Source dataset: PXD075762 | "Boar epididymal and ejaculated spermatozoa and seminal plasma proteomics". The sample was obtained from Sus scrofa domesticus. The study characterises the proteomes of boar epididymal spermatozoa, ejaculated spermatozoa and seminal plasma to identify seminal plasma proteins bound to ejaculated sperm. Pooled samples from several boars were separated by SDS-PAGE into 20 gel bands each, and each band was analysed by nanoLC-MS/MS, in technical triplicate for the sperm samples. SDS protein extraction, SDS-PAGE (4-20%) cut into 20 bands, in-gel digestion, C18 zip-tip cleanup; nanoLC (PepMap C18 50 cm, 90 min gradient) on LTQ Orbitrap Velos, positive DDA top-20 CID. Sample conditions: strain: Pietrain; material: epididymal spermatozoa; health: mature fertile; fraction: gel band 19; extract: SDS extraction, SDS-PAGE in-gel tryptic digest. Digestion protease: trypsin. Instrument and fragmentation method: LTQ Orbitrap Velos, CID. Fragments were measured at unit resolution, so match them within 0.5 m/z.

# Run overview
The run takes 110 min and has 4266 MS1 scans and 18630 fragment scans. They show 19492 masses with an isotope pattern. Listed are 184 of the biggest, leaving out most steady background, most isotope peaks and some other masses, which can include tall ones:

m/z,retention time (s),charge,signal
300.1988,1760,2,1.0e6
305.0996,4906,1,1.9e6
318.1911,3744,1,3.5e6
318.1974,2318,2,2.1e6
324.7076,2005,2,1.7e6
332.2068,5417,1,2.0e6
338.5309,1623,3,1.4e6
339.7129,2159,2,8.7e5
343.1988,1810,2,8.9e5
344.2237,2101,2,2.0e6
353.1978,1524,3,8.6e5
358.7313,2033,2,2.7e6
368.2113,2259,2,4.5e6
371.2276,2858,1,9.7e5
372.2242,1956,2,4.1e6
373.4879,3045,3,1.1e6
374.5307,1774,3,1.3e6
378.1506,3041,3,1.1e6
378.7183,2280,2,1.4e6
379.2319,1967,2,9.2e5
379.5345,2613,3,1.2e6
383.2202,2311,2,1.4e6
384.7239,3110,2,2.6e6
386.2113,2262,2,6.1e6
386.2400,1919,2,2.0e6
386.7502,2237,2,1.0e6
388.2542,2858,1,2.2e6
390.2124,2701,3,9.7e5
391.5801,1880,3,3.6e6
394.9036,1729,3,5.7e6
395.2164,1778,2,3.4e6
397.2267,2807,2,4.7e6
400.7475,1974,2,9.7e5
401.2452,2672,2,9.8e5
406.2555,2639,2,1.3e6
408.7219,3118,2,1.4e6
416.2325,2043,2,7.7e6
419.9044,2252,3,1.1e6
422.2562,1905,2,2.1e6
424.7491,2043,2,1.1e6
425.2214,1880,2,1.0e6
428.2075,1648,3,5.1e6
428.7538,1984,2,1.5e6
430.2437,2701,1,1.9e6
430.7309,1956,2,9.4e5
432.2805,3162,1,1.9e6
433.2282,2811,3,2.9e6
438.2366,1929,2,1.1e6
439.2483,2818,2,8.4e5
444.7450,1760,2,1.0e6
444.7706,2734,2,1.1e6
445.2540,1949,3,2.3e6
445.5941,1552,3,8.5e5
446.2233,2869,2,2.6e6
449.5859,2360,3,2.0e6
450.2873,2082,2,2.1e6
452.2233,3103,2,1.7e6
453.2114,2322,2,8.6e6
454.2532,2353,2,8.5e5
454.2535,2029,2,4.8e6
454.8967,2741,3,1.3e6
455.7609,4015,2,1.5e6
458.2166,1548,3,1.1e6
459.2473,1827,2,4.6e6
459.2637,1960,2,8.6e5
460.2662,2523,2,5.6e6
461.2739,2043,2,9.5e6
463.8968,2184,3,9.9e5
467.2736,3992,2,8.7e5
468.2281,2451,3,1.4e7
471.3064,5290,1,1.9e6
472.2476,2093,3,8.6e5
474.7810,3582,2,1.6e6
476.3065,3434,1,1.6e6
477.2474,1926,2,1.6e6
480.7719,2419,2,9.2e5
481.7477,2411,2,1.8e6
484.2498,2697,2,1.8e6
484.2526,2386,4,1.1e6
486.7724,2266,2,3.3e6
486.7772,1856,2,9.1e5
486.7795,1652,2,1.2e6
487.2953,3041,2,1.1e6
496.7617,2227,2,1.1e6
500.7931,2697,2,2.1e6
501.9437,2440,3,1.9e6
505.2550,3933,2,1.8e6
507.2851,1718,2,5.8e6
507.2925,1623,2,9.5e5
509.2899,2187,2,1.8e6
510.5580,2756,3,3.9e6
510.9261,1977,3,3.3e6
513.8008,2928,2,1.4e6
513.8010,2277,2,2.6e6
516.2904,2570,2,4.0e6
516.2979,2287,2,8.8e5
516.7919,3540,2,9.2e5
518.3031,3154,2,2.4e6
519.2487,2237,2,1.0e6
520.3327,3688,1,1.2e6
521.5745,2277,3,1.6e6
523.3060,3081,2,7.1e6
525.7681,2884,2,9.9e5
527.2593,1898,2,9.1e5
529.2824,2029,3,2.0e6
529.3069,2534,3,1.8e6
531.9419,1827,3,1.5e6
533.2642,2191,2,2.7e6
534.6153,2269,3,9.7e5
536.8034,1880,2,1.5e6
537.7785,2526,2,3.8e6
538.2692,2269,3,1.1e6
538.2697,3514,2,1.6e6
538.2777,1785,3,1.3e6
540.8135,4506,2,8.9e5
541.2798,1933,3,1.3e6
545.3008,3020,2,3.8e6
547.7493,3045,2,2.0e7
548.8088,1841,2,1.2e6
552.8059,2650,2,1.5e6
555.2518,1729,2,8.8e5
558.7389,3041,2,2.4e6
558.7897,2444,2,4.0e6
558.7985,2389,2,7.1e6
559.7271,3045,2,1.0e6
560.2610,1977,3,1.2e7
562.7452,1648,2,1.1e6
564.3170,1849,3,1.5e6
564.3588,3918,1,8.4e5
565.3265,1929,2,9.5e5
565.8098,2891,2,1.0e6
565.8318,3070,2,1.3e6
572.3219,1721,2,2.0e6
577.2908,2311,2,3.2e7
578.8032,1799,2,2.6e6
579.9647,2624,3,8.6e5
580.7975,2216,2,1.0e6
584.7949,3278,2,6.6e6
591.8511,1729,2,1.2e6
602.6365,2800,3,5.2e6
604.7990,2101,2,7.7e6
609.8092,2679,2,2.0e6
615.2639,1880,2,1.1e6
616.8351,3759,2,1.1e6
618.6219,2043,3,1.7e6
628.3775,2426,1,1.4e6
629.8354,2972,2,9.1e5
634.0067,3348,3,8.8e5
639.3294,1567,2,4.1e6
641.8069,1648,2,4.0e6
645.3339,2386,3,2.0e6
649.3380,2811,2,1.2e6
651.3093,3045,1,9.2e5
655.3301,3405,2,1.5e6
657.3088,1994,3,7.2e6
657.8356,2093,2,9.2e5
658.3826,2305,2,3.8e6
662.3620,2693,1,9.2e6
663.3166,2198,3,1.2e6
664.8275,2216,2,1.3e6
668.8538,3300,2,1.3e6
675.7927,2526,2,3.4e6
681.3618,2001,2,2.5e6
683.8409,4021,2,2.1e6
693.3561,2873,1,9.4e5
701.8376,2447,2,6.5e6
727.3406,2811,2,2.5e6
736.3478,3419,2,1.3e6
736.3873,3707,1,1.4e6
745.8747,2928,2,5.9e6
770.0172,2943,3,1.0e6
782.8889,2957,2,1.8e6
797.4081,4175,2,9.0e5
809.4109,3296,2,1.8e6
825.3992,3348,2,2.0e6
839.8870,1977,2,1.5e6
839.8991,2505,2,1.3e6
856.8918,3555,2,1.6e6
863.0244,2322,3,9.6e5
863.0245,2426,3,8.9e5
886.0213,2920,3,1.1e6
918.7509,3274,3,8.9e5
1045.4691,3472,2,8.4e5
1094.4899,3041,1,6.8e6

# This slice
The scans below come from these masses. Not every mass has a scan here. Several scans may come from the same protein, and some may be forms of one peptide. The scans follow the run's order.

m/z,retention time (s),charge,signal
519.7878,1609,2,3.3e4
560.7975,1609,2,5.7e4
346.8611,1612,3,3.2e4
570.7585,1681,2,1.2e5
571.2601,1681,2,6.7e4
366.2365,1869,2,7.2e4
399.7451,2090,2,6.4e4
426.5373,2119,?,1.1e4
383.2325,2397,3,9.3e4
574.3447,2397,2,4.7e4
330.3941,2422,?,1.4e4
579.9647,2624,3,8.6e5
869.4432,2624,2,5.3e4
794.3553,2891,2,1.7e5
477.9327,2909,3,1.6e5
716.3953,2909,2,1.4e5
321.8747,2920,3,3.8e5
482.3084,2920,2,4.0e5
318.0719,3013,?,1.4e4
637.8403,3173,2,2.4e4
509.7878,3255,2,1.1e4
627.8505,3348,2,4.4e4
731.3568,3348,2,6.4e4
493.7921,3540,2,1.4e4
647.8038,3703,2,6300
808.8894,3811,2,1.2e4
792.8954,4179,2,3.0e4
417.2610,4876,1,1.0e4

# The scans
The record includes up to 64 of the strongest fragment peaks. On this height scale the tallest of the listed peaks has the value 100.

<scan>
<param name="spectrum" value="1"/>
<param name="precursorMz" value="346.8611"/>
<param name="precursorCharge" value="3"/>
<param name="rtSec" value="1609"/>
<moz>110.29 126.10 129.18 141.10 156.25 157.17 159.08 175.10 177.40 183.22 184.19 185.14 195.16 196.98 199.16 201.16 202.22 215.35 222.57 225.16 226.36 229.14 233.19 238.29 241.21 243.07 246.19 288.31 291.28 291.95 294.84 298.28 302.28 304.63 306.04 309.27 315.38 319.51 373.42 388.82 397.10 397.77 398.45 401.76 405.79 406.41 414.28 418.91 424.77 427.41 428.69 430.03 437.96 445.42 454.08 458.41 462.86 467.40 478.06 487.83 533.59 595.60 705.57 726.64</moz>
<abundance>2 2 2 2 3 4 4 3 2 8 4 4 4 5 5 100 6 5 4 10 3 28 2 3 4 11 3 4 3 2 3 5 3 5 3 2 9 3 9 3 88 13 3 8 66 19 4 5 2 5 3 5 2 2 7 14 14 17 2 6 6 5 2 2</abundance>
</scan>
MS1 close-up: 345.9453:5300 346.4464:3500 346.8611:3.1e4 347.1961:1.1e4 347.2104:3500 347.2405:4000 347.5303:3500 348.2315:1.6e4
Marked peaks: 110.29: H immonium, 201.16: a2, 229.14: b2, 288.31: y2, 397.10: y7-H2O^2, 405.79: y7^2, 458.41: y4, 595.60: y5
Assignment: DIQSHGIIR (very strong, 98%)

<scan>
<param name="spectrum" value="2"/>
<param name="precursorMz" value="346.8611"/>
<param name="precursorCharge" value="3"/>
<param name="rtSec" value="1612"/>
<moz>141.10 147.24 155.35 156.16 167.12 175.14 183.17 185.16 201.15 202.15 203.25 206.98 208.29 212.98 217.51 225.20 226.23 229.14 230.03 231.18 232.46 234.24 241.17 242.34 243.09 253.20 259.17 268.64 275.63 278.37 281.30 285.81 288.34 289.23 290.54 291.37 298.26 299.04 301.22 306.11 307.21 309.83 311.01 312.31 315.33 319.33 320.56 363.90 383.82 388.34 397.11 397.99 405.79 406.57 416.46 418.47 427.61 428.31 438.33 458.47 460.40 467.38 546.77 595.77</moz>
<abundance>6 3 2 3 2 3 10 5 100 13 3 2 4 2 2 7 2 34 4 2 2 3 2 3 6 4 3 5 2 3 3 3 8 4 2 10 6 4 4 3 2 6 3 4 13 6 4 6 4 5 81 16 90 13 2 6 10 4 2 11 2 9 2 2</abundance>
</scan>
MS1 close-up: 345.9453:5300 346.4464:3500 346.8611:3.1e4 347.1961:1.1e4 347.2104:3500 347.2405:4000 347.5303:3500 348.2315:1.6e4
Same precursor as scan 1 and at about the same time. The peaks in common include scan 1's b2, y2, y4 and y7^2.
Marked peaks: 175.14: y1, 201.15: a2, 229.14: b2, 288.34: y2, 291.37: b5^2, 405.79: y7^2, 458.47: y4
Assignment: DIQSHGIIR (strong, 90%)

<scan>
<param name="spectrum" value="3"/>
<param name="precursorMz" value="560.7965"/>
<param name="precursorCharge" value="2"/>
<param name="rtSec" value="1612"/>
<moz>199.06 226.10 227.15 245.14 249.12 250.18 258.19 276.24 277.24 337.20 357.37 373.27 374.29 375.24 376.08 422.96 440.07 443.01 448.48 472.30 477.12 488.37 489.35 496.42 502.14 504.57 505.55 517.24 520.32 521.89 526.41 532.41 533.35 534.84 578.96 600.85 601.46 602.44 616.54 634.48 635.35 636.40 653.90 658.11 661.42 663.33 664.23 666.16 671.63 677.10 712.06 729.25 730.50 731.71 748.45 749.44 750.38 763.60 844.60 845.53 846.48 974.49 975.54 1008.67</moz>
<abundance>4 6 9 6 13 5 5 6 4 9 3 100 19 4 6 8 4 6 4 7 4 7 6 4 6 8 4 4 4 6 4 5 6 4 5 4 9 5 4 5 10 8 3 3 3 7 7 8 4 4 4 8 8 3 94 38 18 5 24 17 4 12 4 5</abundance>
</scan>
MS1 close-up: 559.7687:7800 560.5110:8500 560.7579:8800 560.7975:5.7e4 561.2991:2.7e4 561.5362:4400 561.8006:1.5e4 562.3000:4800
Marked peaks: 249.12: a2, 258.19: y2-H2O, 276.24: y2, 373.27: y3, 422.96: y7^2, 488.37: y4, 520.32: b4, 601.46: y5, 602.44: y5 iso1, 616.54: b5-NH3, 729.25: y6, 748.45: b6, 749.44: b6 iso1, 844.60: y7, 974.49: b8, 975.54: b8 iso1
Assignment: LYDKIDPEK (very strong, 99%)

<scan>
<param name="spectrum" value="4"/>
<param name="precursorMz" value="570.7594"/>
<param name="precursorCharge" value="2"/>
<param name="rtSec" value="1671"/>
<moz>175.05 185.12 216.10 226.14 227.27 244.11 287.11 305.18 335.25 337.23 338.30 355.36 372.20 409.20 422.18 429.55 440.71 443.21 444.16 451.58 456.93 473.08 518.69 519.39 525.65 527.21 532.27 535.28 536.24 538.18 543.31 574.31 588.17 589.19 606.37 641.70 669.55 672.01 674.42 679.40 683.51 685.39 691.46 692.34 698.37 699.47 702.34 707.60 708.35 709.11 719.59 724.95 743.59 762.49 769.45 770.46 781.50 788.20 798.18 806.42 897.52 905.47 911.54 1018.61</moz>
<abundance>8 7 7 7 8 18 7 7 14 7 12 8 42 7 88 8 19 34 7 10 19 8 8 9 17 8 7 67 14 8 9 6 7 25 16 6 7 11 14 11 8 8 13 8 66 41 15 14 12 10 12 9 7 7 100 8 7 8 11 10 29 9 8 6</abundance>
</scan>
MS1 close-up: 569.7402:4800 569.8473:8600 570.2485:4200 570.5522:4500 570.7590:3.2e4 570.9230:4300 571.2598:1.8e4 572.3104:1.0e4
Marked peaks: 175.05: y1, 216.10: a2, 226.14: b2-H2O, 244.11: b2, 335.25: y2, 372.20: b3, 422.18: y3, 443.21: b4, 444.16: b4 iso1, 535.28: y4, 536.24: y4 iso1, 589.19: b5-NH3, 606.37: b5, 698.37: y5, 702.34: b6-NH3, 769.45: y6, 770.46: y6 iso1, 806.42: b7, 897.52: y7
Assignment: NEQAYLSC(cam)R (very strong, 99%)

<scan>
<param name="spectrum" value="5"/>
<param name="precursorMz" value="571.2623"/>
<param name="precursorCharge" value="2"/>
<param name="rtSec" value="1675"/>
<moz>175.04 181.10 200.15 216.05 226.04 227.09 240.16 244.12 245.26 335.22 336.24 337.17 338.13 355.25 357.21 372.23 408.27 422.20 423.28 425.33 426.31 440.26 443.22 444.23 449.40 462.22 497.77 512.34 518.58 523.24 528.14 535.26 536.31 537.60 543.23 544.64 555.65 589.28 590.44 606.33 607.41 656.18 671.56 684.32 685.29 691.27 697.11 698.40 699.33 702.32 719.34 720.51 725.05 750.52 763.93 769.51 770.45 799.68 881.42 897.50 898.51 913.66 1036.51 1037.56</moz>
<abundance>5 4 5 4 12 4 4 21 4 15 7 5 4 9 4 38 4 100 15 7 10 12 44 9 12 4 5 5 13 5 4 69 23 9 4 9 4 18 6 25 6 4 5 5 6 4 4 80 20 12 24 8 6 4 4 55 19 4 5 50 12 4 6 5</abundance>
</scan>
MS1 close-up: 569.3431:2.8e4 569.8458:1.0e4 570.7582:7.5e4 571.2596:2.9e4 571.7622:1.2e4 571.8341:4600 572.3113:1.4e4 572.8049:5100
Marked peaks: 175.04: y1, 226.04: b2-H2O, 244.12: b2, 335.22: y2, 355.25: b3-NH3, 372.23: b3, 422.20: y3, 423.28: y3 iso1, 425.33: b4-H2O, 426.31: b4-NH3, 440.26: y7-H2O^2, 443.22: b4, 444.23: b4 iso1, 449.40: y7^2, 535.26: y4, 536.31: y4 iso1, 589.28: b5-NH3, 590.44: b5-NH3 iso1, 606.33: b5, 607.41: b5 iso1, 698.40: y5, 699.33: y5 iso1, 702.32: b6-NH3, 719.34: b6, 720.51: b6 iso1, 769.51: y6, 770.45: y6 iso1, 897.50: y7, 898.51: y7 iso1
Assignment: NEQAYLSC(cam)R selected as M+1 (very strong, 99%)

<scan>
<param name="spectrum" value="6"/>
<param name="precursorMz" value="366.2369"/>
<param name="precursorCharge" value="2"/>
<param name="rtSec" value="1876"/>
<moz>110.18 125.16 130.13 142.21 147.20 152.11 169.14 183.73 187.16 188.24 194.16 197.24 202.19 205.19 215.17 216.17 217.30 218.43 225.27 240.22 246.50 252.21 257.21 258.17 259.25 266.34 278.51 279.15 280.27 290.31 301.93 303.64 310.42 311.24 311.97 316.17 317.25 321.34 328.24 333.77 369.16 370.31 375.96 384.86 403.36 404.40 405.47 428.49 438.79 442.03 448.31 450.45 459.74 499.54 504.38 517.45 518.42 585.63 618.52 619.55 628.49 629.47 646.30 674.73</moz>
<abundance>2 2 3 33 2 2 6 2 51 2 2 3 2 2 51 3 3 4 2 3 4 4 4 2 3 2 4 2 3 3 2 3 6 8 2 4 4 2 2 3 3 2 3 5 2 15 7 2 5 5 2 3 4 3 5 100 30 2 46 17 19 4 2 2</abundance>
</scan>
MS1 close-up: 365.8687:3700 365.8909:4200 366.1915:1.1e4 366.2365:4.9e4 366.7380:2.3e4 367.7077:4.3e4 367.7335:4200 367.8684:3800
Marked peaks: 147.20: y1, 187.16: a2, 197.24: b2-H2O, 215.17: b2, 310.42: b3-H2O, 317.25: y3, 328.24: b3, 404.40: y4, 517.45: y5, 518.42: y5 iso1, 618.52: y6, 619.55: y6 iso1
Assignment: ITLSVAK (strong, 90%)

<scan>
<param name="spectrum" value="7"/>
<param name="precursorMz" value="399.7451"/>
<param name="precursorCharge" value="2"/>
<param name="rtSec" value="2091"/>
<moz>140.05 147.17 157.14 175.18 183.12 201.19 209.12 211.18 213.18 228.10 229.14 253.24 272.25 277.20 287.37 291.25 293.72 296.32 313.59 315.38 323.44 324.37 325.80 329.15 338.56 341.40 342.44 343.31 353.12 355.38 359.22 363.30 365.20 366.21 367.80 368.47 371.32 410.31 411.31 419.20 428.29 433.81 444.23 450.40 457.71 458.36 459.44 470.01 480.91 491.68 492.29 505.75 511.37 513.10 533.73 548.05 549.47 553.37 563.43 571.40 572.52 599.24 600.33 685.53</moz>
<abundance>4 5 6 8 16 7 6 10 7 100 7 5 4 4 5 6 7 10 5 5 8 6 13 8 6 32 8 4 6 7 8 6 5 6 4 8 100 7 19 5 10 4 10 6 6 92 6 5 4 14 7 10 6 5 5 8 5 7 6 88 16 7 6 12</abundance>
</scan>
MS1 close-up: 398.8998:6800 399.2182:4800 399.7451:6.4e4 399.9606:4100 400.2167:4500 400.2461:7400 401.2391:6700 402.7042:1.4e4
Marked peaks: 157.14: y1-H2O, 175.18: y1, 211.18: b2-NH3, 228.10: b2, 341.40: b3, 371.32: y3, 410.31: b4-H2O, 411.31: b4-NH3, 428.29: b4, 458.36: y4, 459.44: y4 iso1, 553.37: y5-H2O, 571.40: y5, 572.52: y5 iso1, 685.53: y6
Assignment: LNLSPVR (strong, 95%)

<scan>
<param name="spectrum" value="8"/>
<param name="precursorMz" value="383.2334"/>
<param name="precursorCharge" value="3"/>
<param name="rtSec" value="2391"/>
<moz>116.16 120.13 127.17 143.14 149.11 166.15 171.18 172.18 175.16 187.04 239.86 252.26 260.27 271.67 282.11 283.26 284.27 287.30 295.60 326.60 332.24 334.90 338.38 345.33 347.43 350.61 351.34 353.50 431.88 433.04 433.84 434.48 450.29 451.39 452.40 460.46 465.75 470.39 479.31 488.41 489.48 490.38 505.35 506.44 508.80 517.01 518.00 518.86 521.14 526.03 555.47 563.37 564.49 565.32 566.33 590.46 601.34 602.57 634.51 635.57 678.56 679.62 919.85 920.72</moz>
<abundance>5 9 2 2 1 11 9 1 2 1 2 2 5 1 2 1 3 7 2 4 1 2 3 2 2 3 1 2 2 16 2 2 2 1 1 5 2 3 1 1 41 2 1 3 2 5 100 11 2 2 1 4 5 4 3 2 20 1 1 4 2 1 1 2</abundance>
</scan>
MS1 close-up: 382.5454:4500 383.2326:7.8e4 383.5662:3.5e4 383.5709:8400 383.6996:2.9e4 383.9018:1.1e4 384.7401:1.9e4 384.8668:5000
Marked peaks: 116.16: y1, 143.14: a2, 171.18: b2, 239.86: y4^2, 284.27: b3, 433.04: y8^2, 470.39: b5, 489.48: y9^2, 517.01: b10^2, 518.00: y10^2, 678.56: y6
Assignment: LGISVLSKPHP (very strong, 99%)

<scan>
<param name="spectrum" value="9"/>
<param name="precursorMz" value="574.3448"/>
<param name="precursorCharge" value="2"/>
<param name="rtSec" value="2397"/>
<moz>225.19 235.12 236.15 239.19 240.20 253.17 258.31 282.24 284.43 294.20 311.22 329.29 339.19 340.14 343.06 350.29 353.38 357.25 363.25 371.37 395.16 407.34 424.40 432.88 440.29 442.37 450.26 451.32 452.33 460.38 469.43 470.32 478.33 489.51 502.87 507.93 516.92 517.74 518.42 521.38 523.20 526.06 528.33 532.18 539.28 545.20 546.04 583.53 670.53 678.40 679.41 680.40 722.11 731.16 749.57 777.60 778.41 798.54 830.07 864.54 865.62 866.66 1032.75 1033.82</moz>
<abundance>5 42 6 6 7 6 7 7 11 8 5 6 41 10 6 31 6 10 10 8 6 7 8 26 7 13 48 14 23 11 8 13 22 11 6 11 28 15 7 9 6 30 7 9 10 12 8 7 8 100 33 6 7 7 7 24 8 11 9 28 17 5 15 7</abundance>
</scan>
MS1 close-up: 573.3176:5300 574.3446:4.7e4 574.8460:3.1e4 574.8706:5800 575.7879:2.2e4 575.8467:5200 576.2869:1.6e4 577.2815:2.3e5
Same neutral mass as scan 8, in a different charge state and at about the same time. Recurring here: scan 8's b5, b10^2, y6, y8^2 and y9^2.
Marked peaks: 235.12: y2-H2O, 253.17: y2, 350.29: y3, 353.38: b4-H2O, 371.37: b4, 432.88: y8^2, 442.37: a5, 452.33: b5-H2O, 460.38: y4-H2O, 470.32: b5, 478.33: y4, 489.51: y9^2, 516.92: b10^2, 583.53: b6, 670.53: b7, 678.40: y6, 679.41: y6 iso1, 777.60: y7, 778.41: y7 iso1, 798.54: b8, 864.54: y8, 865.62: y8 iso1, 1032.75: b10, 1033.82: b10 iso1
Assignment: LGISVLSKPHP (very strong, 99%)

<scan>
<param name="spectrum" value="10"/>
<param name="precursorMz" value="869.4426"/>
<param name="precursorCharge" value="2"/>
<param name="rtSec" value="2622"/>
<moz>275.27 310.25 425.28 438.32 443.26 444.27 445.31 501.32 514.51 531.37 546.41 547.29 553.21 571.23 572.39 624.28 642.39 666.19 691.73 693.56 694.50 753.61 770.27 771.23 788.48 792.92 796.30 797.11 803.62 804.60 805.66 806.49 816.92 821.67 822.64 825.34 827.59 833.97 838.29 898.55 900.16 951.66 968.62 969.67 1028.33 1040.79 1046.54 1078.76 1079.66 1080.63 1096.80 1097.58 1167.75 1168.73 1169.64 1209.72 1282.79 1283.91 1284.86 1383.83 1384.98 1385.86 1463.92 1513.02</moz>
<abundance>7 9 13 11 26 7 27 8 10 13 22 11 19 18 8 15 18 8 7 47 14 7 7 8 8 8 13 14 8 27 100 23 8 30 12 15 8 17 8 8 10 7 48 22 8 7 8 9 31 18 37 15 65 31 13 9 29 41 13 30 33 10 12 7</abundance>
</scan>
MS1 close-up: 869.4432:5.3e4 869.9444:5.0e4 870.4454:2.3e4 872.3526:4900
Marked peaks: 275.27: y2, 438.32: b5-H2O, 445.31: y4, 546.41: y5, 547.29: y5 iso1, 571.23: b6, 572.39: b6 iso1, 624.28: b7-H2O, 642.39: b7, 693.56: y6, 694.50: y6 iso1, 770.27: b8, 803.62: y7-H2O, 804.60: y7-NH3, 805.66: y14^2, 821.67: y7, 822.64: y7 iso1, 833.97: y15^2, 951.66: y8-NH3, 968.62: y8, 969.67: y8 iso1, 1078.76: y9-H2O, 1079.66: y9-NH3, 1080.63: y9-NH3 iso1, 1096.80: y9, 1167.75: y10, 1168.73: y10 iso1, 1282.79: y11, 1383.83: y12, 1384.98: y12 iso1, 1463.92: b14, 1513.02: y13
Assignment: AGPETDAQFQFTGIKK (very strong, 99%)

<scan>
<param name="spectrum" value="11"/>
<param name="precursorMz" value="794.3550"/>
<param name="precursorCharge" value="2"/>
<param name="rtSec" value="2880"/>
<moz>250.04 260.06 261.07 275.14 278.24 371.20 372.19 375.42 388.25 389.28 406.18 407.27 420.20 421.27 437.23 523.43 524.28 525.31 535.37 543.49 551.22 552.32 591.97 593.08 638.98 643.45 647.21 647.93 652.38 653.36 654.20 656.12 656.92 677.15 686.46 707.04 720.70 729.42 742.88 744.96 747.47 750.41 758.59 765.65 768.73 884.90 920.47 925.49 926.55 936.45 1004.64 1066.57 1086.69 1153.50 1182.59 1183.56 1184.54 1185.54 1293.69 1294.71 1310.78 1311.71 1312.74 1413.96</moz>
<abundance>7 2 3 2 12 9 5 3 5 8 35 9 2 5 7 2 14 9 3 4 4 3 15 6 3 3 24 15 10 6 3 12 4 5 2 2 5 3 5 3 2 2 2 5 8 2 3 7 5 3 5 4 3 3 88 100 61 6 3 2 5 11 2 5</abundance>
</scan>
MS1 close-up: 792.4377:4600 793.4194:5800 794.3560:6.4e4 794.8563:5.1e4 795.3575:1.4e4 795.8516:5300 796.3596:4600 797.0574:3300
Marked peaks: 260.06: b2-H2O, 261.07: b2-NH3, 278.24: b2, 388.25: b3-H2O, 389.28: b3-NH3, 406.18: b3, 407.27: b3 iso1, 420.20: y3-NH3, 437.23: y3, 524.28: y4, 591.97: y9^2, 652.38: y5, 656.12: y10^2, 747.47: y6-H2O, 925.49: y7, 926.55: y7 iso1, 936.45: b7, 1182.59: y9, 1293.69: y10-NH3, 1294.71: y10-NH3 iso1
Assignment: NYQPC(cam)C(cam)LQSYVR (very strong, 99%)

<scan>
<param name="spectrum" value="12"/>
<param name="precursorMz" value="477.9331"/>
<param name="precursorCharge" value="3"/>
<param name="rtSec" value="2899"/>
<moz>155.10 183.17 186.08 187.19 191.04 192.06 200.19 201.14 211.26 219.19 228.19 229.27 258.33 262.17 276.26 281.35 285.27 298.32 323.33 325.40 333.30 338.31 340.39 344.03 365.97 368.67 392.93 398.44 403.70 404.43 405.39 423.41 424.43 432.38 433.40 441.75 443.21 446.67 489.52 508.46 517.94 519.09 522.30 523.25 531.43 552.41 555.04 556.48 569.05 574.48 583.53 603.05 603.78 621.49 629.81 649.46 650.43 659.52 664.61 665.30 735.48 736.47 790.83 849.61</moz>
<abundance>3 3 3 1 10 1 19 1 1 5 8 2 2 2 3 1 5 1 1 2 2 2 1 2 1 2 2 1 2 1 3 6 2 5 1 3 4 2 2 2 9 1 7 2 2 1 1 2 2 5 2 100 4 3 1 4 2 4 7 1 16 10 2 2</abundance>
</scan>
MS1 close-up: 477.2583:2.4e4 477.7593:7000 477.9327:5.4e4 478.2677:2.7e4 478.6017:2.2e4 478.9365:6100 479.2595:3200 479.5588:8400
Marked peaks: 228.19: b2, 258.33: y2-H2O, 276.26: y2, 285.27: b3, 325.40: y5^2, 405.39: y3, 517.94: y9^2, 574.48: y10^2, 603.05: y11^2, 649.46: y5, 650.43: y5 iso1, 659.52: y12^2
Assignment: NLGIGKISPFEEK (very strong, 99%)

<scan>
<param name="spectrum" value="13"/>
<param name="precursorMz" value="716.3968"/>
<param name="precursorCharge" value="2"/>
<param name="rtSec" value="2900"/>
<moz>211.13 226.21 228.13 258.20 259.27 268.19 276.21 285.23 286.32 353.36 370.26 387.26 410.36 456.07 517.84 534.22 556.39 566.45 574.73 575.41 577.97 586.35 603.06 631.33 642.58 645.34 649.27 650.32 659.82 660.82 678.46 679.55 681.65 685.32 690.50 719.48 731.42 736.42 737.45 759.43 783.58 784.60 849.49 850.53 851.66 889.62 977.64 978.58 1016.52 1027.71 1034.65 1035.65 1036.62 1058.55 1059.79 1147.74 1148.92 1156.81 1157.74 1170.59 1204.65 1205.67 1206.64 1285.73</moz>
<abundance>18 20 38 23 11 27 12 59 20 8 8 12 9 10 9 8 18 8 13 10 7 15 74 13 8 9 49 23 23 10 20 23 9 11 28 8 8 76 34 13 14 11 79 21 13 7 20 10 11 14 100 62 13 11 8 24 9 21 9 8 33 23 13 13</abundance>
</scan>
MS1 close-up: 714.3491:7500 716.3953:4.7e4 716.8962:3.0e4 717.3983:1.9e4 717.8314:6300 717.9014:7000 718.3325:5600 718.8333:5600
The same neutral mass as scan 12, at another charge and at about the same time. Recurring here: that scan's b2, b3, y2, y5, y9^2 and y11^2.
Marked peaks: 211.13: b2-NH3, 228.13: b2, 258.20: y2-H2O, 268.19: b3-NH3, 276.21: y2, 285.23: b3, 370.26: a4, 387.26: y3-H2O, 517.84: y9^2, 566.45: b6-NH3, 603.06: y11^2, 631.33: y5-H2O, 649.27: y5, 650.32: y5 iso1, 678.46: b7-H2O, 679.55: b7-NH3, 736.42: y6, 737.45: y6 iso1, 783.58: b8, 849.49: y7, 850.53: y7 iso1, 977.64: y8, 978.58: y8 iso1, 1027.71: b10, 1034.65: y9, 1035.65: y9 iso1, 1147.74: y10, 1148.92: y10 iso1, 1156.81: b11, 1157.74: b11 iso1, 1204.65: y11, 1205.67: y11 iso1, 1285.73: b12
Assignment: NLGIGKISPFEEK (very strong, 99%)

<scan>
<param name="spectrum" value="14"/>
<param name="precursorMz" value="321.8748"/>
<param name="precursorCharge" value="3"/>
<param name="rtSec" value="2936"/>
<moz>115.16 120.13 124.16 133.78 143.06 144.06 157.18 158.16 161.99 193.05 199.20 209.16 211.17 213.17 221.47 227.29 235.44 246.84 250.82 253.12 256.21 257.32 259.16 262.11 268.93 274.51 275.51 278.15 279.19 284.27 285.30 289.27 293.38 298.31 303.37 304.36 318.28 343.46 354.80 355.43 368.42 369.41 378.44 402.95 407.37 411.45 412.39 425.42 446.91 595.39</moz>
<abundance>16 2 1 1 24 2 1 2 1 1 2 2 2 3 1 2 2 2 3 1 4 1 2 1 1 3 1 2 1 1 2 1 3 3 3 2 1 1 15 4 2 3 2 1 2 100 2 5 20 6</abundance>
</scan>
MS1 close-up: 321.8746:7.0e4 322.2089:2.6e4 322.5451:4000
Marked peaks: 115.16: a2, 143.06: b2, 158.16: y1-NH3, 256.21: b3, 354.80: y6^2, 369.41: b4, 411.45: y7^2, 425.42: y3, 446.91: y8^2, 595.39: y5
Assignment: AALLGLLHR (very strong, 99%)

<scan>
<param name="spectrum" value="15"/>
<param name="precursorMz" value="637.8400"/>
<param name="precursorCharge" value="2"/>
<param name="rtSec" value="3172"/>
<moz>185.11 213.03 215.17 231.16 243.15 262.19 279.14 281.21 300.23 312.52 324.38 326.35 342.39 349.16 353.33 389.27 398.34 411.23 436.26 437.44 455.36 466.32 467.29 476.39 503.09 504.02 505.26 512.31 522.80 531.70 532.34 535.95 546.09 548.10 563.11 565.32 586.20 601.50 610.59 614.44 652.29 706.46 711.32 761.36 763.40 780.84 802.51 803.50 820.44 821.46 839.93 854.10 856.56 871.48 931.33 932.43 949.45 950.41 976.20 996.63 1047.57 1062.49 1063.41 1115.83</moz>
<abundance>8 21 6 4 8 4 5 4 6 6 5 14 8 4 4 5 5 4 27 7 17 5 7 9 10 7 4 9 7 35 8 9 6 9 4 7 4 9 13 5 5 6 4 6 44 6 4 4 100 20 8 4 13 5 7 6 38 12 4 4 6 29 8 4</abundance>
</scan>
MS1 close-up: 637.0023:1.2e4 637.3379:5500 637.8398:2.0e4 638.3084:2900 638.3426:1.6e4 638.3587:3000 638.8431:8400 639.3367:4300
Marked peaks: 185.11: a2, 215.17: y2-NH3, 326.35: b3, 436.26: y4, 455.36: b4, 512.31: b5, 531.70: y10^2, 565.32: y5, 763.40: y7, 802.51: y8-H2O, 820.44: y8, 949.45: y9, 950.41: y9 iso1, 1062.49: y10, 1063.41: y10 iso1
Assignment: VLLEGPTEGFGR (very strong, 99%)

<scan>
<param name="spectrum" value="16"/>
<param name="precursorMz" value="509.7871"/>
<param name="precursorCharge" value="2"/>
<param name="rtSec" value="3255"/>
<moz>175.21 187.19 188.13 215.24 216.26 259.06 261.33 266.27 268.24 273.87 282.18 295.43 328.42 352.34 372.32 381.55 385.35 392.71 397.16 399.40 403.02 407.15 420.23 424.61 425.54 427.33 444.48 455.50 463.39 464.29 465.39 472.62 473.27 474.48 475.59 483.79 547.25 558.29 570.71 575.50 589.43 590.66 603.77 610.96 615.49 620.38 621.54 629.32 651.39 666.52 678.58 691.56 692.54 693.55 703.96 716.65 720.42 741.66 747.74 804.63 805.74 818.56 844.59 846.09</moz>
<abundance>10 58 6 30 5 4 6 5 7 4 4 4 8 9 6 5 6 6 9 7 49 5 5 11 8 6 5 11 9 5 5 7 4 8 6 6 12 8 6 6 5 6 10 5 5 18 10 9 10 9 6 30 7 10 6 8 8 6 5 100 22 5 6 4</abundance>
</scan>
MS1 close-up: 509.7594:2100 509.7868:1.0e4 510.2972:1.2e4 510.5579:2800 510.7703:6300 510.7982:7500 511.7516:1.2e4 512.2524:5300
Marked peaks: 175.21: y1, 187.19: a2, 215.24: b2, 328.42: b3, 381.55: b4-H2O, 385.35: y3-NH3, 399.40: b4, 403.02: y6^2, 620.38: y4, 691.56: y5, 692.54: y5 iso1, 716.65: b6, 804.63: y6, 805.74: y6 iso1, 844.59: b7
Assignment: TLLAW(diox)VQR (strong, 85%)

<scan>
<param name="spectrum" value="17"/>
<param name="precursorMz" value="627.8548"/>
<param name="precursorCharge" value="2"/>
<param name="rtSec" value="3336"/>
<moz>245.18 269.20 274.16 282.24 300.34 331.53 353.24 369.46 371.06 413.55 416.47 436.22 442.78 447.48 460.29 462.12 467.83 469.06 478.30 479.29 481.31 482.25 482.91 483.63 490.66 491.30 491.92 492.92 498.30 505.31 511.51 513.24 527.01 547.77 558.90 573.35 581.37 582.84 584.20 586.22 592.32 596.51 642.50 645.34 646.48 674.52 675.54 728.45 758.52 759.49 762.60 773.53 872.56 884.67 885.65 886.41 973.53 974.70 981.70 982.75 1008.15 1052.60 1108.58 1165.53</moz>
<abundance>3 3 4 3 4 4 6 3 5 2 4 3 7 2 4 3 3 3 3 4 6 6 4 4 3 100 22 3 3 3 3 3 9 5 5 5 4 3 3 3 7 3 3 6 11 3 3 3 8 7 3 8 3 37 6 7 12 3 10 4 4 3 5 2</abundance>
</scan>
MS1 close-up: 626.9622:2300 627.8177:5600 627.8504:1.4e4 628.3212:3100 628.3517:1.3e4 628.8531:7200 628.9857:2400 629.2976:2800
Marked peaks: 274.16: b3, 353.24: b4-H2O, 371.06: b4, 460.29: y4, 491.30: y9^2, 527.01: y10^2, 573.35: y5, 581.37: b6, 674.52: y6, 884.67: y8, 885.65: y8 iso1, 981.70: y9, 982.75: y9 iso1, 1052.60: y10, 1108.58: b11
Assignment: SDAPPLTLEAIK (strong, 90%)

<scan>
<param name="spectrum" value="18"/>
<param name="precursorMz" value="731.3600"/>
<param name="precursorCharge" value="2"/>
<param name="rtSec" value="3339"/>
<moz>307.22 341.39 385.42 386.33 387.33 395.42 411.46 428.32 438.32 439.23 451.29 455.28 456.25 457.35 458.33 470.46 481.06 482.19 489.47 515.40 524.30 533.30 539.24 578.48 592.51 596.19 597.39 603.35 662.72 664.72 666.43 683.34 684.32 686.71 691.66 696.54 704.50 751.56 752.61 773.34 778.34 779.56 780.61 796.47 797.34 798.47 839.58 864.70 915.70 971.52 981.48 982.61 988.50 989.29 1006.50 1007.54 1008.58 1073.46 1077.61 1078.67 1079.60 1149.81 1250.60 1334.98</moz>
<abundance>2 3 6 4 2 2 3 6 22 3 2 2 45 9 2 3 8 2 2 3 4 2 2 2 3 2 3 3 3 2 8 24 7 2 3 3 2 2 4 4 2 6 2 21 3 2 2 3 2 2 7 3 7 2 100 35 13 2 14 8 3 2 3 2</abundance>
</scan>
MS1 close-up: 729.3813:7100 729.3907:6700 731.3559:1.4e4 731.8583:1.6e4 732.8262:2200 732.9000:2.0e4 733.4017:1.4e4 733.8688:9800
Marked peaks: nothing assigned
Assignment: no reliable match

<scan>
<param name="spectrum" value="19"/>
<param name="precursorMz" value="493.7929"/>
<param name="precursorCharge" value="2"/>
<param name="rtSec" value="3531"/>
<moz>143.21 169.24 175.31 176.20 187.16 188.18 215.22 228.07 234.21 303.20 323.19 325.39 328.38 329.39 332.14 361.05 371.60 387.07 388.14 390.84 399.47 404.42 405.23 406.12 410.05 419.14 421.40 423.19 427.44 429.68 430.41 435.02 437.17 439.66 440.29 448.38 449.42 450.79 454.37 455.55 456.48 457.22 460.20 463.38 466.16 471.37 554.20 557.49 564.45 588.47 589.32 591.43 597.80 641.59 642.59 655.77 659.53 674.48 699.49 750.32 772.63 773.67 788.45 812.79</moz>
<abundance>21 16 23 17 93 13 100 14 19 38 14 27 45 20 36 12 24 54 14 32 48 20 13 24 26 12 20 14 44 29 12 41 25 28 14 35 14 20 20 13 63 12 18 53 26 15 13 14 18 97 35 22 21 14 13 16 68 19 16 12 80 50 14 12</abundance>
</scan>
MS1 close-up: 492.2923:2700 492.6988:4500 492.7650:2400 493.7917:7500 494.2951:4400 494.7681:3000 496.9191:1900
Compared with scan 16, this peptide measures about 31.99 Da lighter. Recurring here: scan 16's b2, b3, b4 and y1. Moved by the same mass, divided by the ion's charge: scan 16's y4 to 588.47, y5 to 659.53, y6 to 772.63, y6^2 to 387.07.
Marked peaks: 175.31: y1, 187.16: a2, 215.22: b2, 303.20: y2, 328.38: b3, 387.07: y6^2, 399.47: b4, 588.47: y4, 589.32: y4 iso1, 659.53: y5, 772.63: y6, 773.67: y6 iso1
Assignment: TLLAWVQR (strong, 95%)

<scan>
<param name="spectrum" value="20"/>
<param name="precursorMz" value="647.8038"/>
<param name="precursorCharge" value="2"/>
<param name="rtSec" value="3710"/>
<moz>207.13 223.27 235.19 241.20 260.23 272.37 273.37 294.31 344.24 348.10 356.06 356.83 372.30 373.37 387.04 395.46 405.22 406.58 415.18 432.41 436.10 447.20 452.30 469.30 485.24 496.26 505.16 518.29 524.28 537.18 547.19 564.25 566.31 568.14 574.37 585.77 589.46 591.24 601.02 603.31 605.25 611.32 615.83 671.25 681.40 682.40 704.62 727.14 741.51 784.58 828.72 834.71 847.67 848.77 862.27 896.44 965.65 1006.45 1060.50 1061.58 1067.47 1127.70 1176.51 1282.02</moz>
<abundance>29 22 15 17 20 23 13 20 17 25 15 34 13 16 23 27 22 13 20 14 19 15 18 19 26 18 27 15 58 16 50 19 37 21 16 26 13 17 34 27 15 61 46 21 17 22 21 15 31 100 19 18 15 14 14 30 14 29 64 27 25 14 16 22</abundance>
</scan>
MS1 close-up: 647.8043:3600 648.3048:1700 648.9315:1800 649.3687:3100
Marked peaks: 207.13: a2, 235.19: b2, 294.31: y2, 395.46: y3, 524.28: y4, 566.31: y9^2, 671.25: y5, 784.58: y6, 1060.50: y8, 1061.58: y8 iso1
Assignment: YAEM(ox)LFETFK (very strong, 99%)

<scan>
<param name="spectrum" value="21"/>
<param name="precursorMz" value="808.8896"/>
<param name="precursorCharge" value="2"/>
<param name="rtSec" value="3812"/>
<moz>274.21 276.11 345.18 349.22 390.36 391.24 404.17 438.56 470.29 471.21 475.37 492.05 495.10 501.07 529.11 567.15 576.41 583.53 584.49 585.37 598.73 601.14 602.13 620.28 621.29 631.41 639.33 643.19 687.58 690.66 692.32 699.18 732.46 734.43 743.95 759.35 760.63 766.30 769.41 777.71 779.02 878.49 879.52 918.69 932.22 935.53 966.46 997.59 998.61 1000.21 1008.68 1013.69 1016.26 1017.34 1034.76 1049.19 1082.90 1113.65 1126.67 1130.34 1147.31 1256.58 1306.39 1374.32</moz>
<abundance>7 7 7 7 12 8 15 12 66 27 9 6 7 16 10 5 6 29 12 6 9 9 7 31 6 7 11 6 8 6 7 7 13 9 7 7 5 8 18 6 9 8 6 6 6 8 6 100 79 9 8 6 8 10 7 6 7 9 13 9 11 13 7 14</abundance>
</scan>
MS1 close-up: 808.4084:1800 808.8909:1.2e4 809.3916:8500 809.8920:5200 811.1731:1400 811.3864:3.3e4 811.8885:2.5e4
Marked peaks: 274.21: y2, 470.29: y4, 471.21: y4 iso1, 492.05: b4, 583.53: y5, 584.49: y5 iso1, 620.28: b5, 621.29: b5 iso1, 699.18: b6-H2O, 997.59: y8, 998.61: y8 iso1, 1016.26: b8-H2O, 1017.34: b8-NH3, 1130.34: b9-NH3, 1147.31: b9
Assignment: TDDC(cam)QPW(diox)VLPVVR (strong, 90%)

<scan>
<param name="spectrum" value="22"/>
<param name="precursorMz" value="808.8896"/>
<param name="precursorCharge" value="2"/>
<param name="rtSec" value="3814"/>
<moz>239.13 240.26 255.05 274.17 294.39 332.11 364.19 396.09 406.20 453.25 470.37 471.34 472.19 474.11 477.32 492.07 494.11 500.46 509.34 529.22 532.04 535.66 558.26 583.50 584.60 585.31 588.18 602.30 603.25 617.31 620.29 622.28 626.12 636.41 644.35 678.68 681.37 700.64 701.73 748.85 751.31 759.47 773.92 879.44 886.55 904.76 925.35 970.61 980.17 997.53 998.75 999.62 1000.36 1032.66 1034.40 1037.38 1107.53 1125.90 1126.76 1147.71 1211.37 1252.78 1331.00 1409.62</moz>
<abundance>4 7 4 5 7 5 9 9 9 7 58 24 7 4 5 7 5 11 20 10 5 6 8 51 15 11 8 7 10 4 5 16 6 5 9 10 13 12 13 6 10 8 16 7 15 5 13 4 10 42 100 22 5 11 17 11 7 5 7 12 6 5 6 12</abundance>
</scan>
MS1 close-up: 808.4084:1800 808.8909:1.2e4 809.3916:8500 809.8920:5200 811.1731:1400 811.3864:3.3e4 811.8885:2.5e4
The same precursor as scan 21 and at about the same time. Shared peaks include scan 21's b4, b5, b9, y2, y4, y5 and y8.
Marked peaks: 274.17: y2, 332.11: b3, 453.25: y4-NH3, 470.37: y4, 471.34: y4 iso1, 474.11: b4-H2O, 492.07: b4, 583.50: y5, 584.60: y5 iso1, 602.30: b5-H2O, 603.25: b5-NH3, 620.29: b5, 997.53: y8, 1034.40: b8, 1147.71: b9
Assignment: TDDC(cam)QPW(diox)VLPVVR (strong, 85%)

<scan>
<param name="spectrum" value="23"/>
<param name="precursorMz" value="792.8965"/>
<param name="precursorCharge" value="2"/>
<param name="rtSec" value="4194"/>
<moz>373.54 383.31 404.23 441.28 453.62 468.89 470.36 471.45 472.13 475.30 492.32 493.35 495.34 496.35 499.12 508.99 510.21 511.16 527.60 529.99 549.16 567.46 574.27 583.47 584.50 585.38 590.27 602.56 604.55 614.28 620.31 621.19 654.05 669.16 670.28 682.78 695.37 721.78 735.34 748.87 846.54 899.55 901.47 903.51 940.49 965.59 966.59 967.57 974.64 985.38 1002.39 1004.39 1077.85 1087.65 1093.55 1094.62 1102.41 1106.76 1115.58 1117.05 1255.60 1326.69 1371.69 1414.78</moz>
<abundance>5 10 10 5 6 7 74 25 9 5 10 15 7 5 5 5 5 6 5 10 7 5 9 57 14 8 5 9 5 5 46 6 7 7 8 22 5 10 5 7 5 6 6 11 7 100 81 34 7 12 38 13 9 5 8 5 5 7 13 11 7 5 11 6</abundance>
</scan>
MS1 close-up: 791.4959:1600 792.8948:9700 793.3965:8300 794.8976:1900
Relative to scan 21, this peptide measures about 31.99 Da lighter. The peaks in common include that scan's b4, b5, y4 and y5. Shifted by that mass: that scan's b9 to 1115.58, y8 to 965.59.
Marked peaks: 373.54: y3, 470.36: y4, 471.45: y4 iso1, 492.32: b4, 583.47: y5, 584.50: y5 iso1, 620.31: b5, 621.19: b5 iso1, 682.78: y6, 903.51: b7, 965.59: y8, 985.38: b8-NH3, 1002.39: b8, 1087.65: a9, 1093.55: y9, 1094.62: y9 iso1, 1115.58: b9
Assignment: TDDC(cam)QPWVLPVVR (very strong, 99%)

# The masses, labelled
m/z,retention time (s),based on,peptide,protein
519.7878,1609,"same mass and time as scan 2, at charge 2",DIQSHGIIR,CAPZA3
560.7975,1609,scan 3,LYDKIDPEK,Acyl carrier protein (A0A8D1WW27)
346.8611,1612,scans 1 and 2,DIQSHGIIR,CAPZA3
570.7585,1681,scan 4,NEQAYLSC(cam)R,Defensin beta 119 (A0A8D1IYV5)
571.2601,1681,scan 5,NEQAYLSC(cam)R selected as M+1,Defensin beta 119 (A0A8D1IYV5)
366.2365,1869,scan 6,ITLSVAK,Leucine-rich repeat-containing protein 18 (A0A4X1VF68)
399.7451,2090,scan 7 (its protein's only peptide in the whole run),LNLSPVR,LDL receptor related protein associated protein 1 (A0A8D0T9E3) (rests on one peptide)
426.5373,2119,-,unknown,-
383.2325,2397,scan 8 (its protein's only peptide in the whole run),LGISVLSKPHP,Transmembrane protein 14C (A0A8D1CA45) (rests on one peptide)
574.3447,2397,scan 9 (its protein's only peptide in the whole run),LGISVLSKPHP,Transmembrane protein 14C (A0A8D1CA45) (rests on one peptide)
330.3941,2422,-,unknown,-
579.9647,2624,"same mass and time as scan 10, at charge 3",AGPETDAQFQFTGIKK,ATP5MK
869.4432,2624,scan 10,AGPETDAQFQFTGIKK,ATP5MK
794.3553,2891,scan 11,NYQPC(cam)C(cam)LQSYVR,Defensin beta 119 (A0A8D1IYV5)
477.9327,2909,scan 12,NLGIGKISPFEEK,MDH2
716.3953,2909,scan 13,NLGIGKISPFEEK,MDH2
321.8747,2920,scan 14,AALLGLLHR,HADHB
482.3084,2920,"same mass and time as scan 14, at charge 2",AALLGLLHR,HADHB
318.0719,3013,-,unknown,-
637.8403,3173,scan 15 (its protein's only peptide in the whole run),VLLEGPTEGFGR,Family with sequence similarity 47 member E (F1RXT1) (rests on one peptide)
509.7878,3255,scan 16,TLLAW(diox)VQR,CLMN
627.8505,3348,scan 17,SDAPPLTLEAIK,Acyl carrier protein (A0A8D1WW27)
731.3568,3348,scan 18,unknown,-
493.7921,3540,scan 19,TLLAWVQR,CLMN
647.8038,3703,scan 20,YAEM(ox)LFETFK,ACTL7A
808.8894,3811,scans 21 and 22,TDDC(cam)QPW(diox)VLPVVR,GOT1
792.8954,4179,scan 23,TDDC(cam)QPWVLPVVR,GOT1
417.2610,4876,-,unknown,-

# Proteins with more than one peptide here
- Scans 3 and 17: 2 peptides of Acyl carrier protein (A0A8D1WW27). These scans cover residues 117-128 and 137-145 of its 204 residues.
- Scans 4, 5 and 11: 2 peptides of Defensin beta 119 (LOC100157086, A0A8D1IYV5). These scans cover residues 41-61 of its 83 residues.